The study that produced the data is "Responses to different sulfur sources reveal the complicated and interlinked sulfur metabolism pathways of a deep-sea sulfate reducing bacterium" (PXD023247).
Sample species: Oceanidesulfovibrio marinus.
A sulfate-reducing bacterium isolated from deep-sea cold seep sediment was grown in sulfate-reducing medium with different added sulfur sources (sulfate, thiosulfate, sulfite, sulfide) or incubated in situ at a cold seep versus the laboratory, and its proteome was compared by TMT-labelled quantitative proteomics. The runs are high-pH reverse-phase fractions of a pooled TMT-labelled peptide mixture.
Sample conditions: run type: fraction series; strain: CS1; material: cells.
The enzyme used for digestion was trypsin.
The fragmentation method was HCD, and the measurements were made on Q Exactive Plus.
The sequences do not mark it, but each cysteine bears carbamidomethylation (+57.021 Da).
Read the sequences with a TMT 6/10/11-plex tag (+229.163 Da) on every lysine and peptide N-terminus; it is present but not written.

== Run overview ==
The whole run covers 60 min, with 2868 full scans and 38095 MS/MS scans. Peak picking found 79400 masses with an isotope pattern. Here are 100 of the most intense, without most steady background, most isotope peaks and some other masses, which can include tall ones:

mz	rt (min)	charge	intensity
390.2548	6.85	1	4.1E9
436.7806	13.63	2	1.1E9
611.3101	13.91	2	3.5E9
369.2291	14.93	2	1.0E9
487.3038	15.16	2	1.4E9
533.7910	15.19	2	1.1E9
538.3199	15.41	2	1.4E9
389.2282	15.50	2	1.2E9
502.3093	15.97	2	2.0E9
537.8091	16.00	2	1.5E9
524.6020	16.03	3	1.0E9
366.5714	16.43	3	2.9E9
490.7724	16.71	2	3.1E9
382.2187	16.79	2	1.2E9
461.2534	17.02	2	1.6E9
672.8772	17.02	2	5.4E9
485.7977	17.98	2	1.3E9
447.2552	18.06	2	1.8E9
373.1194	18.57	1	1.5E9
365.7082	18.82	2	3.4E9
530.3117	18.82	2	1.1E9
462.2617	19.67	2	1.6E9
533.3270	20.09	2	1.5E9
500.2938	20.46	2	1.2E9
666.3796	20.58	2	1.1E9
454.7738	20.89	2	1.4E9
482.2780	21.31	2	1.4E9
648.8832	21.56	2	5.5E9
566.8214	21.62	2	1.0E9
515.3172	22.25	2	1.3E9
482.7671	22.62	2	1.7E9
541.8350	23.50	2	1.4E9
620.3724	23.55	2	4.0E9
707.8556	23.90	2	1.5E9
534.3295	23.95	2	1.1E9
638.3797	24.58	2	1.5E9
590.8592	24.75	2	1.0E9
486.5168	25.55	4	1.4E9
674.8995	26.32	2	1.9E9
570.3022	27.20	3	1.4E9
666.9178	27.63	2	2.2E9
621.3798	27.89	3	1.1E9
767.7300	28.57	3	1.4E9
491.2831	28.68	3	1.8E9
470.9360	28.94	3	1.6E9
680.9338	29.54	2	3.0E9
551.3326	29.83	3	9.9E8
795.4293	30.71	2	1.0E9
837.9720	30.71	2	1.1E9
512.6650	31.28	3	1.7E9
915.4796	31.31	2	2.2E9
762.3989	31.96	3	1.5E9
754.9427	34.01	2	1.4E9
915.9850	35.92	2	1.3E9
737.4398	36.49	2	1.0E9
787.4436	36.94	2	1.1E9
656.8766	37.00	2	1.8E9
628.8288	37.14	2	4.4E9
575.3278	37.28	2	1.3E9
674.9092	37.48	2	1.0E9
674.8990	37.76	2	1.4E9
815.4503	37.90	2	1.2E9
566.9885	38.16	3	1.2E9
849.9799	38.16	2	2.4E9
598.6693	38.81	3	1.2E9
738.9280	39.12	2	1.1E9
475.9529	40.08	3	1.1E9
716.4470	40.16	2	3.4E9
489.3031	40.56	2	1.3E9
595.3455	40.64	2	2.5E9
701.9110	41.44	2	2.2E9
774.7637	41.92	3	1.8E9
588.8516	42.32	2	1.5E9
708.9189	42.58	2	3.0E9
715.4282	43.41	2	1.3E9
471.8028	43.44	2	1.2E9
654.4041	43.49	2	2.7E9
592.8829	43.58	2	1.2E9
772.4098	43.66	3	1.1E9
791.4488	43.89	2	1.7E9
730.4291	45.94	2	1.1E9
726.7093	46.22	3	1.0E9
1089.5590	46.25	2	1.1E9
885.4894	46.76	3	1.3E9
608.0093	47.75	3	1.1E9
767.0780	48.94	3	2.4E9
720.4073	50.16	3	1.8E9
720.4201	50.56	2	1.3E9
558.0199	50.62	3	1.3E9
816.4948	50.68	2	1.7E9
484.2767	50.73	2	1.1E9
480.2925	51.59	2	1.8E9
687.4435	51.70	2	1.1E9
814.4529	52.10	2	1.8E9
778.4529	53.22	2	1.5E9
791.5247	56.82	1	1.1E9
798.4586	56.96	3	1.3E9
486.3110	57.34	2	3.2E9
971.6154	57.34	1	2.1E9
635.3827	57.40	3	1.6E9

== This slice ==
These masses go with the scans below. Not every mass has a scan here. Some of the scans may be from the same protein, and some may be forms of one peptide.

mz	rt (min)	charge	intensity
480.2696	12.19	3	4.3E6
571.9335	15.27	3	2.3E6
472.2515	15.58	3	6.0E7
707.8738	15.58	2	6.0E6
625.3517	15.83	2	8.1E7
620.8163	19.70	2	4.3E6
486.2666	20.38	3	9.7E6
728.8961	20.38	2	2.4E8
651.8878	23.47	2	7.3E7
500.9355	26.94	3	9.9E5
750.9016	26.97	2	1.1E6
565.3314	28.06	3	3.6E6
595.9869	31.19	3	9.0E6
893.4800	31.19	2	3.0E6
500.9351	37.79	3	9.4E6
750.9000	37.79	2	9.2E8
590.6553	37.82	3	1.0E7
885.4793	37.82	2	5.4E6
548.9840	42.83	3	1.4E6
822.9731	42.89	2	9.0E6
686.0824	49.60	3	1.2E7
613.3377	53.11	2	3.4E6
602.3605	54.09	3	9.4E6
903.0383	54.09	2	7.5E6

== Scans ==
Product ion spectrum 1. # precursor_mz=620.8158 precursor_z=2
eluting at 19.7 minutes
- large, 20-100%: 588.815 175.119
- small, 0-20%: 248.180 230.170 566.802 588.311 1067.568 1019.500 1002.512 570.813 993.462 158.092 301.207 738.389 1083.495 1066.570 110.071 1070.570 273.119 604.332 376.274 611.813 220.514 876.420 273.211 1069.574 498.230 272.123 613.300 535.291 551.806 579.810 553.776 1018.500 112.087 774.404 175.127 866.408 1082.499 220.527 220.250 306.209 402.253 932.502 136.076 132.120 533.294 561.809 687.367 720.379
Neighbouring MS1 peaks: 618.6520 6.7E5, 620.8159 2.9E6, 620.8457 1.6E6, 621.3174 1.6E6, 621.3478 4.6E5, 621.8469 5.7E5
Labelled peaks: y1 +R at 175.119, b1 +A at 301.207, b2 +T at 402.253, b3 +M at 533.294, b4 +A at 604.332, y1-NH3 at 158.092, y2-NH3 at 273.119, y8-CH4SO at 876.420, b5-CH4SO at 687.367, b6-CH4SO at 774.404, b8-CH4SO at 1002.512, a1 at 273.211, parent-CH4SO 2+ at 588.815, parent-H2O 2+ at 611.813, R-NH3 immonium at 112.087, tag ion at 230.170
First choice: ATMAM[Oxidation]SLDR
Posterior probability: 99%
Other possibilities: none in contention
Protein: C4-dicarboxylate ABC transporter substrate-binding protein (DQK91_12090, A0A6P1ZIV7)

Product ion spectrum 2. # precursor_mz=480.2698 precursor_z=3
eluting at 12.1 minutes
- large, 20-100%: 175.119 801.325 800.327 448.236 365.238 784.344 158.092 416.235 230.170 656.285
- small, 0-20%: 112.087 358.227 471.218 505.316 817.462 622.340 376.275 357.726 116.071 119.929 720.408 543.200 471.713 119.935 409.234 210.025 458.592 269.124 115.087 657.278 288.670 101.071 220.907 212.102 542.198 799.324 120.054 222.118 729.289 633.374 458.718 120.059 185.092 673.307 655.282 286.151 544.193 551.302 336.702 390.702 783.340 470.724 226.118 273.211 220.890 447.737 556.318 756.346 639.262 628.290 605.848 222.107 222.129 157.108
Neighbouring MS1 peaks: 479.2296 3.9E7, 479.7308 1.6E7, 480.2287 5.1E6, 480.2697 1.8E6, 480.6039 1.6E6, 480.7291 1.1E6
Labelled peaks: y1 +K at 376.275, y2 +E at 505.316, y3 +Q at 633.374, y4 +S at 720.408, y5 +P at 817.462, y5 2+ at 409.234, b2 +AG at 358.227, b4 +TY at 622.340, a1 at 273.211, Q immonium at 101.071, tag ion at 230.170
First choice: AGTYPSQEK
Posterior probability: 90%
Other possibilities: none in contention
Protein: C4-dicarboxylate ABC transporter substrate-binding protein (DQK91_12090, A0A6P1ZIV7)

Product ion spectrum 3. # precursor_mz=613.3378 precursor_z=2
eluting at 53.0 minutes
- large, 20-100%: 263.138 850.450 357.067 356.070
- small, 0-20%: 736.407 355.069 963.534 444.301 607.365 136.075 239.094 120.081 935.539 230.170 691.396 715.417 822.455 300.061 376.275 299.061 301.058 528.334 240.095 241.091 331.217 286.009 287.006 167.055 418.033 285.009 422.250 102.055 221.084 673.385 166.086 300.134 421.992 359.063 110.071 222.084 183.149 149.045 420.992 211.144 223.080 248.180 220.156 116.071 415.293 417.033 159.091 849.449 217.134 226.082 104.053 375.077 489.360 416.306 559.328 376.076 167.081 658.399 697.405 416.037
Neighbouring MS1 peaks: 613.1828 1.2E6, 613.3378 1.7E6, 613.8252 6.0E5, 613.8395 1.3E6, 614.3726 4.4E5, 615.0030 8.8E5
Labelled peaks: y1 +F at 166.086, y2 +P at 263.138, b1 +T at 331.217, b2 +I at 444.301, b3 +Y at 607.365, b4 +E at 736.407, b5 +N at 850.450, b6 +L at 963.534, a2 at 416.306, a5 at 822.455, a6 at 935.539, internal LP-CO at 183.149, internal LP at 211.144, E immonium at 102.055, F immonium at 120.081, Y immonium at 136.075, tag ion at 230.170
First choice: TIYENLPF
Posterior probability: 99%
Other possibilities: none in contention
Protein: C4-dicarboxylate ABC transporter substrate-binding protein (DQK91_12090, A0A6P1ZIV7)

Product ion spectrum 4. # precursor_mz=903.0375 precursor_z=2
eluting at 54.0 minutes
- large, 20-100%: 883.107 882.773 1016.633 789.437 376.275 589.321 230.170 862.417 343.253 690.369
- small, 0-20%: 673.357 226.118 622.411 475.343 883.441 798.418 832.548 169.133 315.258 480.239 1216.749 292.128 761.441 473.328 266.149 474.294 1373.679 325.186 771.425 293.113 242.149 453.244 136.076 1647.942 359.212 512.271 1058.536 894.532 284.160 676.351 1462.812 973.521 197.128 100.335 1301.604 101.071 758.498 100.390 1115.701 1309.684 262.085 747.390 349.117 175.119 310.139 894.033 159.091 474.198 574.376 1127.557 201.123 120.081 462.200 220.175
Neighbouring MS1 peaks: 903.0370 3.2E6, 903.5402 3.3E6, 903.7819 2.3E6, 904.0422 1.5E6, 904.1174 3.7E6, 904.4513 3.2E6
Labelled peaks: y1 +K at 376.275, y2 +V at 475.343, y3 +F at 622.411, y5 +PI at 832.548, y7 +PS at 1016.633, y8 +V at 1115.701, y9 +T at 1216.749, y11 +MD at 1462.812, b1 +I at 343.253, b2 +M at 474.294, b3 +D at 589.321, b4 +T at 690.369, b5 +V at 789.437, b7 +PS at 973.521, b5-H2O at 771.425, a1 at 315.258, a5 at 761.441, parent-H2O 2+ at 894.033, internal VPS-H2O at 266.149, internal VPS at 284.160, F immonium at 120.081, tag ion at 230.170, parent-H2O 2+ M+1 at 894.532
First choice: IMDTVPSPIFVK
Posterior probability: 99%
Other possibilities: none in contention
Protein: histidine kinase (DQK91_00690, A0A6P1ZL03)

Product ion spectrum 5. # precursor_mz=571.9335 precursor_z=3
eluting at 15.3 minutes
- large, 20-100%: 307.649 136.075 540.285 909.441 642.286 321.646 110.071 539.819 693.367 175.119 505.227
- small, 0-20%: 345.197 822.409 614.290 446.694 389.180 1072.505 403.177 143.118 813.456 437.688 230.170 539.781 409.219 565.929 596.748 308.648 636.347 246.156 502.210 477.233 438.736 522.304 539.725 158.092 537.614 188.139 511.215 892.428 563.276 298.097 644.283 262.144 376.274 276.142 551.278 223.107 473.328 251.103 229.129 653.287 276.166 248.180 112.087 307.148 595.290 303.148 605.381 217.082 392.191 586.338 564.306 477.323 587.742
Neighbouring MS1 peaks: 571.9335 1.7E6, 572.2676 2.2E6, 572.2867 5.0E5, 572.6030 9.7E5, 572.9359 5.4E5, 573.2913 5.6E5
Labelled peaks: y1 +R at 175.119, y2 +A at 246.156, y3 +Y at 409.219, y4 +L at 522.304, y5 +N at 636.347, y6 +G at 693.367, y7 +E at 822.409, y8 +S at 909.441, y9 +Y at 1072.505, b1 +D at 345.197, b2 +C at 505.227, b3 +H at 642.286, b3 2+ at 321.646, b4 2+ +Y at 403.177, b5 2+ +S at 446.694, b6 2+ +E at 511.215, b7 2+ +G at 539.725, b8 2+ +N at 596.748, b9 2+ +L at 653.287, y1-NH3 at 158.092, y2-NH3 at 229.129, y3-NH3 at 392.191, b5-H2O 2+ at 437.688, b6-H2O 2+ at 502.210, b8-H2O 2+ at 587.742, b9-H2O 2+ at 644.283, a2 at 477.233, a3 at 614.290, parent-H2O 3+ at 565.929, internal SE at 217.082, internal YS-CO at 223.107, internal YS at 251.103, internal CH at 298.097, H immonium at 110.071, R-NH3 immonium at 112.087, Y immonium at 136.075, tag ion at 230.170
First choice: DCHYSEGNLYAR
Posterior probability: 99%
Other possibilities: none in contention
Protein: Hydrogenase iron-sulfur subunit (DQK91_21725, A0A6P1ZBX7)

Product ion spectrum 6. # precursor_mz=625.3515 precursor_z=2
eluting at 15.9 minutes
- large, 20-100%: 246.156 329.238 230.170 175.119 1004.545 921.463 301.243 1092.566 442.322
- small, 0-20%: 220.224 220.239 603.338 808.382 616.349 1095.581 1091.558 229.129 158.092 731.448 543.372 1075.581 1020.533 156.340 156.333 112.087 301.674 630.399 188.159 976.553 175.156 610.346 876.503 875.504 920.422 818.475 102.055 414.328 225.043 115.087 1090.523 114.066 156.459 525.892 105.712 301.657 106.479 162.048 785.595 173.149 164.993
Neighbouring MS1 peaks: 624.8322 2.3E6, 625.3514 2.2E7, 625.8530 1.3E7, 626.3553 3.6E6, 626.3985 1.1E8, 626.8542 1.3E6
Labelled peaks: y1 +R at 175.119, y2 +A at 246.156, y8 at 808.382, y9 +I at 921.463, b1 +V at 329.238, b2 +I at 442.322, b3 +T at 543.372, b4 +S at 630.399, b5 +T at 731.448, b6 +S at 818.475, b7 +G at 875.504, b8 +E at 1004.545, b9 +A at 1075.581, y1-NH3 at 158.092, y2-NH3 at 229.129, a1 at 301.243, a2 at 414.328, a8 at 976.553, parent-H2O 2+ at 616.349, E immonium at 102.055, R-NH3 immonium at 112.087, tag ion at 230.170, b7 M+1 at 876.503
First choice: VITSTSGEAR
Posterior probability: 99%
Other possibilities: none in contention
Protein: histidine kinase (DQK91_00690, A0A6P1ZL03)

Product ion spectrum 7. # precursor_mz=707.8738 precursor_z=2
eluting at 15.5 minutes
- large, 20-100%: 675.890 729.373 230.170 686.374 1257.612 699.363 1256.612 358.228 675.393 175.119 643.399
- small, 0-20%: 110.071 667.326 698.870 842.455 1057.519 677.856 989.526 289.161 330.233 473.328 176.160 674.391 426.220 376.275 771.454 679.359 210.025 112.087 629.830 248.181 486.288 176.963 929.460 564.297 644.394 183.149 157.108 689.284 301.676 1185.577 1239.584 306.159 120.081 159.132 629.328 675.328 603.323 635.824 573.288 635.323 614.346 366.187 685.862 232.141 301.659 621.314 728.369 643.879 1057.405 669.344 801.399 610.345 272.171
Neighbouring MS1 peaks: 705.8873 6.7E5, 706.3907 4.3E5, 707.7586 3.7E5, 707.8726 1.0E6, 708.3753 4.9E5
Labelled peaks: y1 +R at 175.119, y2 +G at 232.141, y3 +G at 289.161, y4 +H at 426.220, y5 +F at 573.288, y6 +L at 686.374, y7 +D at 801.399, y8 +Q at 929.460, y9 +Q at 1057.519, b1 +Q at 358.228, b2 +Q at 486.288, b3 +Q at 614.346, b4 +D at 729.373, b5 +L at 842.455, b6 +F at 989.526, y1-H2O at 157.108, y6-NH3 at 669.344, a1 at 330.233, parent-H2O 2+ at 698.870, parent-NH3 2+ at 699.363, H immonium at 110.071, R-NH3 immonium at 112.087, F immonium at 120.081, tag ion at 230.170
First choice: QQQDLFHGGR
Posterior probability: 99%
Other possibilities: none in contention
Protein: Acetolactate synthase (ilvB, A0ABX6NKT4)

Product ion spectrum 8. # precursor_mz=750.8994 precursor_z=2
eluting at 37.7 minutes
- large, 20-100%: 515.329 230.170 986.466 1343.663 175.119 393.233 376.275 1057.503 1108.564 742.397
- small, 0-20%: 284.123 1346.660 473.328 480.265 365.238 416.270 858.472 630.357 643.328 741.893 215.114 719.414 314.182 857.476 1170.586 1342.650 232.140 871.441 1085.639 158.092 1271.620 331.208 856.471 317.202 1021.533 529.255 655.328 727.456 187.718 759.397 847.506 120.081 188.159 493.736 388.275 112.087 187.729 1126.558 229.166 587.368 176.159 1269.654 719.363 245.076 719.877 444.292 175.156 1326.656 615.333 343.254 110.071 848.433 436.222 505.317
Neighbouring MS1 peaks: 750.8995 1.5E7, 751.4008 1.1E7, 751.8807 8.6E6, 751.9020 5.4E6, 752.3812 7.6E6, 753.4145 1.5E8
Labelled peaks: y1 +R at 175.119, y2 +G at 232.140, y3 +V at 331.208, y4 +I at 444.292, y5 +A at 515.329, y6 +D at 630.357, y7 +E at 759.397, y8 +V at 858.472, y9 +Y at 1021.533, y10 +S at 1108.564, b1 +Y at 393.233, b2 +S at 480.265, b3 +Y at 643.328, b4 +V at 742.397, b5 +E at 871.441, b6 +D at 986.466, b7 +A at 1057.503, b8 +I at 1170.586, b9 +V at 1269.654, y1-NH3 at 158.092, y2-NH3 at 215.114, y3-NH3 at 314.182, a1 at 365.238, a3 at 615.333, parent-H2O 2+ at 741.893, internal ED at 245.076, R-NH3 immonium at 112.087, tag ion at 230.170
First choice: YSYVEDAIVGR
Posterior probability: 99%
Other possibilities: none in contention
Protein: DUF883 domain-containing protein (E8L03_04145, A0ABX6NC45)

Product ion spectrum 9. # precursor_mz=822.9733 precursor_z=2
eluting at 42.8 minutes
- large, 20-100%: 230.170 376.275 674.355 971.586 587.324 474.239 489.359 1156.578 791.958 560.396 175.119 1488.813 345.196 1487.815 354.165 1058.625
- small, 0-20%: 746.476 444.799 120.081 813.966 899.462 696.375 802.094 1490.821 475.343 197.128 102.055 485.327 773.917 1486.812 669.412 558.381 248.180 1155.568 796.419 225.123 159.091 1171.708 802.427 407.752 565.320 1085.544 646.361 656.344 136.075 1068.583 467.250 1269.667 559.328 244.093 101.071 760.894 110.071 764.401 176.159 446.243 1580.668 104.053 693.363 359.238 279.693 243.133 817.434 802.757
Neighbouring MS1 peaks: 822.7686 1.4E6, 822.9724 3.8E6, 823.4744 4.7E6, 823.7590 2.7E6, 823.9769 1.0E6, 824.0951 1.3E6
Labelled peaks: y1 +K at 376.275, y2 +L at 489.359, y3 +A at 560.396, y4 +W at 746.476, y6 +PQ at 971.586, y7 +S at 1058.625, y8 +L at 1171.708, b1 +D at 345.196, b2 +E at 474.239, b3 +L at 587.324, b4 +S at 674.355, b6 +PQ at 899.462, b7 +W at 1085.544, b8 +A at 1156.578, b9 +L at 1269.667, b4-H2O at 656.344, a2 at 446.243, a3 at 559.328, a4 at 646.361, parent-H2O 2+ at 813.966, internal EL-H2O at 225.123, internal EL at 243.133, Q immonium at 101.071, E immonium at 102.055, W immonium at 159.091, tag ion at 230.170
First choice: DELSPQWALK
Posterior probability: 99%
Other possibilities: none in contention
Protein: PilZ domain-containing protein (E8L03_04660, A0ABX6NDE7)

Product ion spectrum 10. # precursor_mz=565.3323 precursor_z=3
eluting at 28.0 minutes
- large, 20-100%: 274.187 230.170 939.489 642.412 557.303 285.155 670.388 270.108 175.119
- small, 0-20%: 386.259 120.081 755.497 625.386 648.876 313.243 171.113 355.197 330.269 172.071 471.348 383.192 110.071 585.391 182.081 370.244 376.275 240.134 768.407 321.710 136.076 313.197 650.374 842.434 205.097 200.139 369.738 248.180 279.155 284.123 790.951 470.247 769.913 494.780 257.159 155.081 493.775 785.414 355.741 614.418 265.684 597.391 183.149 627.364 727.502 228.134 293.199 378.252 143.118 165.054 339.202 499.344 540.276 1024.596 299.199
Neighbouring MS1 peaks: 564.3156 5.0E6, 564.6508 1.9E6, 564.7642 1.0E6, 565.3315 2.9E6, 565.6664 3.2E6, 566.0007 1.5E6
Labelled peaks: -
First choice: unassigned

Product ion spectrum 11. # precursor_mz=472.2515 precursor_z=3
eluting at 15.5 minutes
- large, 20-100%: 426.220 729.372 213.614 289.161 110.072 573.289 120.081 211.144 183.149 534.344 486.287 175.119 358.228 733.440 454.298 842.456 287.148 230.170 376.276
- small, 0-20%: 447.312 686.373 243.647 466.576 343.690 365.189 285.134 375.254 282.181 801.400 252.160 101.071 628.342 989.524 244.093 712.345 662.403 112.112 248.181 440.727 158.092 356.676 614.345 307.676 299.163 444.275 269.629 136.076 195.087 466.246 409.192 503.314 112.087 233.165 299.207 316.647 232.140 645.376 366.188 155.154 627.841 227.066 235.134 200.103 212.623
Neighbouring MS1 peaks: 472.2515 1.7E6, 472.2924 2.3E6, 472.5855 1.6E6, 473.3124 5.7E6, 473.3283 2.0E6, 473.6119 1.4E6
The same neutral mass as scan 7, in a different charge state and at about the same time. Shared peaks include scan 7's b6, y1, y2, y3, y4, y5, y6 and y7.
Labelled peaks: y1 +R at 175.119, y2 +G at 232.140, y3 +G at 289.161, y4 +H at 426.220, y4 2+ at 213.614, y5 +F at 573.289, y5 2+ at 287.148, y6 +L at 686.373, y6 2+ at 343.690, y7 +D at 801.400, b1 +Q at 358.228, b2 +Q at 486.287, b3 +Q at 614.345, b4 +D at 729.372, b5 +L at 842.456, b6 +F at 989.524, y1-NH3 at 158.092, y4-NH3 at 409.192, b4-NH3 at 712.345, parent-H2O 3+ at 466.246, parent-NH3 3+ at 466.576, internal HG at 195.087, internal QD at 244.093, internal FH at 285.134, Q immonium at 101.071, H immonium at 110.072, R-NH3 immonium at 112.087, F immonium at 120.081, tag ion at 230.170
First choice: QQQDLFHGGR
Posterior probability: 99%
Other possibilities: none in contention
Protein: Acetolactate synthase (ilvB, A0ABX6NKT4)

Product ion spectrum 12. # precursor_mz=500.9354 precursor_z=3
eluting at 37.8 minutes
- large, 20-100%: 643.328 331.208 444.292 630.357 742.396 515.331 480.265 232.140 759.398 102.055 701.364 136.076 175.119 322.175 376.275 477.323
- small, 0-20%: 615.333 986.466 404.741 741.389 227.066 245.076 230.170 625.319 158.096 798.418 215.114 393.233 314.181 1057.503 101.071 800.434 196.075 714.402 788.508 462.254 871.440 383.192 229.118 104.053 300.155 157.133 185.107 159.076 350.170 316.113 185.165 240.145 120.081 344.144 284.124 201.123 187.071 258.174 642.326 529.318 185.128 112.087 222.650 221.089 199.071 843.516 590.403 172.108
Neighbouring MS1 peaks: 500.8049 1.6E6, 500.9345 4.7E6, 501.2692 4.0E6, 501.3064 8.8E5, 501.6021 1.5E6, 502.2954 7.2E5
Same neutral mass as scan 8, in a different charge state and at about the same time. Recurring here: that scan's b7, y1, y2, y3, y4, y5, y6 and y7.
Labelled peaks: y1 +R at 175.119, y2 +G at 232.140, y3 +V at 331.208, y4 +I at 444.292, y4 2+ at 222.650, y5 +A at 515.331, y6 +D at 630.357, y7 +E at 759.398, b1 +Y at 393.233, b2 +S at 480.265, b3 +Y at 643.328, b4 +V at 742.396, b5 +E at 871.440, b6 +D at 986.466, b7 +A at 1057.503, y2-NH3 at 215.114, y3-NH3 at 314.181, y7-H2O at 741.389, b2-H2O at 462.254, b3-H2O at 625.319, a3 at 615.333, a4 at 714.402, internal AI-CO at 157.133, internal DA-CO at 159.076, internal AI at 185.128, internal DA at 187.071, internal VE-CO at 201.123, internal ED-H2O at 227.066, internal VE at 229.118, internal ED at 245.076, internal DAI at 300.155, internal EDA at 316.113, internal VED at 344.144, internal SYV at 350.170, E immonium at 102.055, R-NH3 immonium at 112.087, Y immonium at 136.076, tag ion at 230.170
First choice: YSYVEDAIVGR
Posterior probability: 99%
Other possibilities: none in contention
Protein: DUF883 domain-containing protein (E8L03_04145, A0ABX6NC45)

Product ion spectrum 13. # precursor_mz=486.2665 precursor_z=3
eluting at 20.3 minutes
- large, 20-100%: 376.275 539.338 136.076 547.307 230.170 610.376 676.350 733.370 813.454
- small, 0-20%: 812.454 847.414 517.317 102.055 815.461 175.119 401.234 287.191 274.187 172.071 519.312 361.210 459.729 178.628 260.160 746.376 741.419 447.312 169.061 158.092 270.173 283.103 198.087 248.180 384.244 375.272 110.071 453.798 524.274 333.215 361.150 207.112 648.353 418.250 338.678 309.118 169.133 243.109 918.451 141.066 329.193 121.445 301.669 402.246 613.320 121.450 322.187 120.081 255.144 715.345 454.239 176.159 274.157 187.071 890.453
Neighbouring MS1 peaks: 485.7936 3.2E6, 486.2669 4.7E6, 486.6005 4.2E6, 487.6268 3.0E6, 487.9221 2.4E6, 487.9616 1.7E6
Labelled peaks: y1 +K at 376.275, y2 +Y at 539.338, y2 2+ at 270.173, y3 +A at 610.376, b1 +G at 287.191, b2 +P at 384.244, b3 +Y at 547.307, b4 +E at 676.350, b5 +G at 733.370, b6 +N at 847.414, b7 +A at 918.451, a3 at 519.312, a4 at 648.353, a7 at 890.453, internal EG-H2O at 169.061, internal GN at 172.071, internal EG at 187.071, internal GNA at 243.109, E immonium at 102.055, Y immonium at 136.076, tag ion at 230.170
First choice: GPYEGNAYK
Posterior probability: 99%
Other possibilities: none in contention
Protein: C4-dicarboxylate ABC transporter substrate-binding protein (DQK91_12090, A0A6P1ZIV7)

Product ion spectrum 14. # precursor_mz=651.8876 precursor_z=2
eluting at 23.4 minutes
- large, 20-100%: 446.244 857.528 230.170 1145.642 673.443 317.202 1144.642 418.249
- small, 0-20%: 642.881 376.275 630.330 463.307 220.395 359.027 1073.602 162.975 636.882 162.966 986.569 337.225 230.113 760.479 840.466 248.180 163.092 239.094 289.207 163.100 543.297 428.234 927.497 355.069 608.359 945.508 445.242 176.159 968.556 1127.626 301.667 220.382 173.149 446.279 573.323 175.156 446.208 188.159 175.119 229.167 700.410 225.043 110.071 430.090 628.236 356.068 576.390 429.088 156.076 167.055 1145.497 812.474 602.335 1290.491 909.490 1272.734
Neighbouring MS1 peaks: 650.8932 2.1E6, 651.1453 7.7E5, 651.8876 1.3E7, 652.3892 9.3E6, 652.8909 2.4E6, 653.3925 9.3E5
Labelled peaks: y1 +K at 376.275, y2 +S at 463.307, y3 +L at 576.390, y4 +P at 673.443, y4 2+ at 337.225, y5 +S at 760.479, y6 +P at 857.528, y7 +E at 986.569, b1 +S at 317.202, b2 +E at 446.244, b3 +P at 543.297, b4 +S at 630.330, b6 +PL at 840.466, b7 +S at 927.497, y2-NH3 at 446.279, y7-H2O at 968.556, b2-H2O at 428.234, b7-H2O at 909.490, a1 at 289.207, a2 at 418.249, a4 at 602.335, a6 at 812.474, parent-H2O 2+ at 642.881, tag ion at 230.170
First choice: SEPSPLSK
Posterior probability: 99%
Other possibilities: none in contention
Protein: histidine kinase (DQK91_00690, A0A6P1ZL03)

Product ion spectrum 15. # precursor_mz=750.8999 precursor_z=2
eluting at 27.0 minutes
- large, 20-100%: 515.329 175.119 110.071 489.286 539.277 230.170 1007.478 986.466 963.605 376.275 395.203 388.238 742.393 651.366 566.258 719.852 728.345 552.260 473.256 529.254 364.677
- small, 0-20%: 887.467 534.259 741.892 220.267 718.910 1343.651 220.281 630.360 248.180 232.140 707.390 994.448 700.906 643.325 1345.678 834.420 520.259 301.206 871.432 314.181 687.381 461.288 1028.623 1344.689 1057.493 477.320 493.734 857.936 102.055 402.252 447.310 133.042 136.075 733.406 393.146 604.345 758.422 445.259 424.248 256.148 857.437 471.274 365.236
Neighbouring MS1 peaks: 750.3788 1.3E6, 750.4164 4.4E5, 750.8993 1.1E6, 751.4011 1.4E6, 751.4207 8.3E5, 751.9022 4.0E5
The same neutral mass as scan 12, at another charge, but 11 min earlier. Shared peaks include that scan's b4, b5, b6, b7, y1, y2, y5 and y6.
Labelled peaks: y1 +R at 175.119, y2 +G at 232.140, y5 +AIV at 515.329, y6 +D at 630.360, b3 +YSY at 643.325, b4 +V at 742.393, b5 +E at 871.432, b6 +D at 986.466, b7 +A at 1057.493, y3-NH3 at 314.181, a1 at 365.236, parent-H2O 2+ at 741.892, E immonium at 102.055, Y immonium at 136.075, tag ion at 230.170
First choice: YSYVEDAIVGR
Posterior probability: 99%
Other possibilities: none in contention
Protein: DUF883 domain-containing protein (E8L03_04145, A0ABX6NC45)

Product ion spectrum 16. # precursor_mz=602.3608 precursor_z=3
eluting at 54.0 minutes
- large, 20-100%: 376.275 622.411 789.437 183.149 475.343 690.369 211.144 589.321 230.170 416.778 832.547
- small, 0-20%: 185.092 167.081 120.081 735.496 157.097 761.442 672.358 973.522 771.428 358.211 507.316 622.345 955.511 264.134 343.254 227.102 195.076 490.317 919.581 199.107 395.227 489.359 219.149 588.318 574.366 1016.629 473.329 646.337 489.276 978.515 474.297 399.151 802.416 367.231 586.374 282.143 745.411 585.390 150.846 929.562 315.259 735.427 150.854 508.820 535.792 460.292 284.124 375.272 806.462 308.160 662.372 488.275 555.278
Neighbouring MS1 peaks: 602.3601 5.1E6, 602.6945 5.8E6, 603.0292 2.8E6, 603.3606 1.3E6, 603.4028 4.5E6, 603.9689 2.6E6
Same neutral mass as scan 4, at another charge and at about the same time. Recurring here: scan 4's b4, b5, b7, y1, y2, y3, y5 and y7.
Labelled peaks: y1 +K at 376.275, y2 +V at 475.343, y3 +F at 622.411, y4 +I at 735.496, y5 +P at 832.547, y5 2+ at 416.778, y6 +S at 919.581, y6 2+ at 460.292, y7 +P at 1016.629, y7 2+ at 508.820, y11 3+ at 488.275, b1 +I at 343.254, b2 +M at 474.297, b3 +D at 589.321, b4 +T at 690.369, b5 +V at 789.437, b7 +PS at 973.522, b4-H2O at 672.358, b5-H2O at 771.428, b7-H2O at 955.511, a1 at 315.259, a4 at 662.372, a5 at 761.442, internal PS-CO at 157.097, internal PS-H2O at 167.081, internal PI-CO at 183.149, internal PS at 185.092, internal PI at 211.144, internal PSP-H2O at 264.134, internal PSP at 282.143, internal PIF at 358.211, internal PSPI at 395.227, F immonium at 120.081, tag ion at 230.170
First choice: IMDTVPSPIFVK
Posterior probability: 99%
Other possibilities: none in contention
Protein: histidine kinase (DQK91_00690, A0A6P1ZL03)

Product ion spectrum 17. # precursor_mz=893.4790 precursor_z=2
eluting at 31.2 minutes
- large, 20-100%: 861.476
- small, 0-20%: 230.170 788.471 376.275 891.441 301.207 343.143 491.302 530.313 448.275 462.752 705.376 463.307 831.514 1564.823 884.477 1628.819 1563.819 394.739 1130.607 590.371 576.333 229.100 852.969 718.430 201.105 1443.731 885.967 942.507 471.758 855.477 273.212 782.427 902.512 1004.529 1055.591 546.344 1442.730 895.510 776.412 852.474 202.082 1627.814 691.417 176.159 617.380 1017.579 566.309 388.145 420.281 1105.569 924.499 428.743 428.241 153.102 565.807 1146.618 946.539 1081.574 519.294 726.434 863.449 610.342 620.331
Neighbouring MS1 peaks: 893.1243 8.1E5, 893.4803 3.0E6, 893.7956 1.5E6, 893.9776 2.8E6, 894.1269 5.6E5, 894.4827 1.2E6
Labelled peaks: y1 +K at 376.275, y2 +S at 463.307, y3 +M[Oxidation] at 610.342, y5 +TA at 782.427, y6 +I at 895.510, y8 +AD at 1081.574, b1 +A at 301.207, b2 +F at 448.275, b3 +Q at 576.333, b4 +E at 705.376, b5 +A at 776.412, b6 +D at 891.441, b7 +I at 1004.529, b8 +T at 1105.569, y3-CH4SO at 546.344, y4-CH4SO at 617.380, y5-CH4SO at 718.430, y6-CH4SO at 831.514, y7-CH4SO at 946.539, y8-CH4SO at 1017.579, y9-CH4SO at 1146.618, a1 at 273.212, a2 at 420.281, a6 at 863.449, parent-CH4SO 2+ at 861.476, parent-H2O 2+ at 884.477, tag ion at 230.170
First choice: AFQEADITAM[Oxidation]SK
Posterior probability: 99%
Other possibilities: none in contention
Protein: Acetolactate synthase (ilvB, A0ABX6NKT4)

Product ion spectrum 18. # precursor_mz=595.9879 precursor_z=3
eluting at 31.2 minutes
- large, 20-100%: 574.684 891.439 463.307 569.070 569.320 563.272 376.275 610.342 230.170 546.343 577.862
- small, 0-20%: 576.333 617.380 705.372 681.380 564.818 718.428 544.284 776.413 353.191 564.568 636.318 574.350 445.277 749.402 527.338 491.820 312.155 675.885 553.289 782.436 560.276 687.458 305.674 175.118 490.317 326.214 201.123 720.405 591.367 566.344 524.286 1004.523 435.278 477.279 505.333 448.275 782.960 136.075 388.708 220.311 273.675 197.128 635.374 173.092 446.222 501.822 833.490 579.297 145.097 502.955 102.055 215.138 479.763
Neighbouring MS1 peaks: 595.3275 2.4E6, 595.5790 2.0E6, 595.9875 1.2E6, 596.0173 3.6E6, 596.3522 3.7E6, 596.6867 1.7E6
The same neutral mass as scan 17, at another charge and at about the same time. The peaks in common include scan 17's b3, b4, b5, b6, b7, y1, y2 and y3.
Labelled peaks: y1 +K at 376.275, y2 +S at 463.307, y3 +M[Oxidation] at 610.342, y3 2+ at 305.674, y4 +A at 681.380, b2 +AF at 448.275, b3 +Q at 576.333, b4 +E at 705.372, b5 +A at 776.413, b6 +D at 891.439, b7 +I at 1004.523, y3-CH4SO at 546.343, y3-CH4SO 2+ at 273.675, y4-CH4SO at 617.380, y5-CH4SO at 718.428, E immonium at 102.055, tag ion at 230.170
First choice: AFQEADITAM[Oxidation]SK
Posterior probability: 99%
Other possibilities: none in contention
Protein: Acetolactate synthase (ilvB, A0ABX6NKT4)

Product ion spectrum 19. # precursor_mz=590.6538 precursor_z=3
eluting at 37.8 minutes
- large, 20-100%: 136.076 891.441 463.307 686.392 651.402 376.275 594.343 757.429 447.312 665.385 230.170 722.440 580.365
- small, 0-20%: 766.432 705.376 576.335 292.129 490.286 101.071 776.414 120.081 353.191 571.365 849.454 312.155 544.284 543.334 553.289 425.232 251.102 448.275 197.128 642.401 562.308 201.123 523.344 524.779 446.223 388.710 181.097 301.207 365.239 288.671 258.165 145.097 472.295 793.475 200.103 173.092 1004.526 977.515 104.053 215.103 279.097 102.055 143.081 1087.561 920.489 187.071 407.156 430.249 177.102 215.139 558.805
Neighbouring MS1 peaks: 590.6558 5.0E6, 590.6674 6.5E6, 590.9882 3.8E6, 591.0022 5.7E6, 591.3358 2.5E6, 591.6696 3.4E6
Against scan 18, this peptide measures about 16.00 Da lighter. Recurring here: scan 18's b2, b3, b4, b5, b6, b7, y1 and y2. Shifted by that mass: scan 18's y3 to 594.343, y4 to 665.385.
Labelled peaks: y1 +K at 376.275, y2 +S at 463.307, y3 +M at 594.343, y4 +A at 665.385, y5 +T at 766.432, b1 +A at 301.207, b2 +F at 448.275, b3 +Q at 576.335, b4 +E at 705.376, b5 +A at 776.414, b6 +D at 891.441, b7 +I at 1004.526, y3-H2O 2+ at 288.671, y7-NH3 at 977.515, y8-NH3 2+ at 524.779, b8-H2O at 1087.561, Q immonium at 101.071, E immonium at 102.055, M immonium at 104.053, F immonium at 120.081, tag ion at 230.170
First choice: AFQEADITAMSK
Posterior probability: 99%
Other possibilities: none in contention
Protein: Acetolactate synthase (ilvB, A0ABX6NKT4)

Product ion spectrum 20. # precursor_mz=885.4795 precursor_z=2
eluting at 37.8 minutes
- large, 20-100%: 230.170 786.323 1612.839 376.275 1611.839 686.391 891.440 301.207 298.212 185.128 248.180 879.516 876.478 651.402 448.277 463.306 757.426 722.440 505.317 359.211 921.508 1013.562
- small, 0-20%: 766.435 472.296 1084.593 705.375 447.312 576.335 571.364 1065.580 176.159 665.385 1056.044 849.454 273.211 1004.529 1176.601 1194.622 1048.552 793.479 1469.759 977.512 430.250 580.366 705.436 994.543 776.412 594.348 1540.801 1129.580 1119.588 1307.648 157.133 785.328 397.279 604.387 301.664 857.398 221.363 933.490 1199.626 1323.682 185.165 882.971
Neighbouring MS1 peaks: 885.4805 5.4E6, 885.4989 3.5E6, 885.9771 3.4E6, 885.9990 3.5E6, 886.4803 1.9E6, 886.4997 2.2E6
The same neutral mass as scan 19, in a different charge state and at about the same time. The peaks in common include that scan's b5, b6, b7, y1, y2, y3, y4 and y5.
Labelled peaks: y1 +K at 376.275, y2 +S at 463.306, y3 +M at 594.348, y4 +A at 665.385, y5 +T at 766.435, y6 +I at 879.516, y7 +D at 994.543, y8 +A at 1065.580, y9 +E at 1194.622, y11 +FQ at 1469.759, b1 +A at 301.207, b2 +F at 448.277, b3 +Q at 576.335, b4 +E at 705.375, b5 +A at 776.412, b6 +D at 891.440, b7 +I at 1004.529, b9 +TA at 1176.601, b10 +M at 1307.648, y7-NH3 at 977.512, y8-NH3 at 1048.552, a1 at 273.211, parent-H2O 2+ at 876.478, tag ion at 230.170
First choice: AFQEADITAMSK
Posterior probability: 99%
Other possibilities: none in contention
Protein: Acetolactate synthase (ilvB, A0ABX6NKT4)

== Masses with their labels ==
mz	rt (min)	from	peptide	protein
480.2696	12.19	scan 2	AGTYPSQEK	C4-dicarboxylate ABC transporter substrate-binding protein (A0A6P1ZIV7)
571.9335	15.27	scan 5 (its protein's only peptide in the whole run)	DCHYSEGNLYAR	Hydrogenase iron-sulfur subunit (A0A6P1ZBX7) (rests on one peptide)
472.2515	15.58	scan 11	QQQDLFHGGR	ilvB
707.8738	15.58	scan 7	QQQDLFHGGR	ilvB
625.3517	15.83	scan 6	VITSTSGEAR	histidine kinase (A0A6P1ZL03)
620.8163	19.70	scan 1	ATMAM[Oxidation]SLDR	C4-dicarboxylate ABC transporter substrate-binding protein (A0A6P1ZIV7)
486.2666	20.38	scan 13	GPYEGNAYK	C4-dicarboxylate ABC transporter substrate-binding protein (A0A6P1ZIV7)
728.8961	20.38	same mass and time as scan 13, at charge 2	GPYEGNAYK	C4-dicarboxylate ABC transporter substrate-binding protein (A0A6P1ZIV7)
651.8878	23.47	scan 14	SEPSPLSK	histidine kinase (A0A6P1ZL03)
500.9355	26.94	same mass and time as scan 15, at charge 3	YSYVEDAIVGR	DUF883 domain-containing protein (A0ABX6NC45)
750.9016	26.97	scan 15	YSYVEDAIVGR	DUF883 domain-containing protein (A0ABX6NC45)
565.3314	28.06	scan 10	no label	-
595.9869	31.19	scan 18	AFQEADITAM[Oxidation]SK	ilvB
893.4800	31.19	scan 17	AFQEADITAM[Oxidation]SK	ilvB
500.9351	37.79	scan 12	YSYVEDAIVGR	DUF883 domain-containing protein (A0ABX6NC45)
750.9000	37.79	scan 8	YSYVEDAIVGR	DUF883 domain-containing protein (A0ABX6NC45)
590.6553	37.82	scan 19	AFQEADITAMSK	ilvB
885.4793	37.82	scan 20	AFQEADITAMSK	ilvB
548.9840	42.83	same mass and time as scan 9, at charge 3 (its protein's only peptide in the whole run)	DELSPQWALK	PilZ domain-containing protein (A0ABX6NDE7) (rests on one peptide)
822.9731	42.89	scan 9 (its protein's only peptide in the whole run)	DELSPQWALK	PilZ domain-containing protein (A0ABX6NDE7) (rests on one peptide)
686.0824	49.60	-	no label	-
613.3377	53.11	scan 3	TIYENLPF	C4-dicarboxylate ABC transporter substrate-binding protein (A0A6P1ZIV7)
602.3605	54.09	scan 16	IMDTVPSPIFVK	histidine kinase (A0A6P1ZL03)
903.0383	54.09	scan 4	IMDTVPSPIFVK	histidine kinase (A0A6P1ZL03)

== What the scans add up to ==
- Scans 1, 2, 3 and 13: 4 peptides of C4-dicarboxylate ABC transporter substrate-binding protein (DQK91_12090, A0A6P1ZIV7). These scans cover residues 103-111, 247-255, 283-290 and 297-305 of its 329 residues.
- Scans 4, 6, 14 and 16: 3 peptides of histidine kinase (DQK91_00690, A0A6P1ZL03). These scans cover residues 2-9, 466-477 and 539-548 of its 970 residues.
- Scans 7, 11, 17, 18, 19 and 20: 2 peptides of Acetolactate synthase (ilvB, A0ABX6NKT4). These scans cover residues 119-130 and 480-489 of its 568 residues.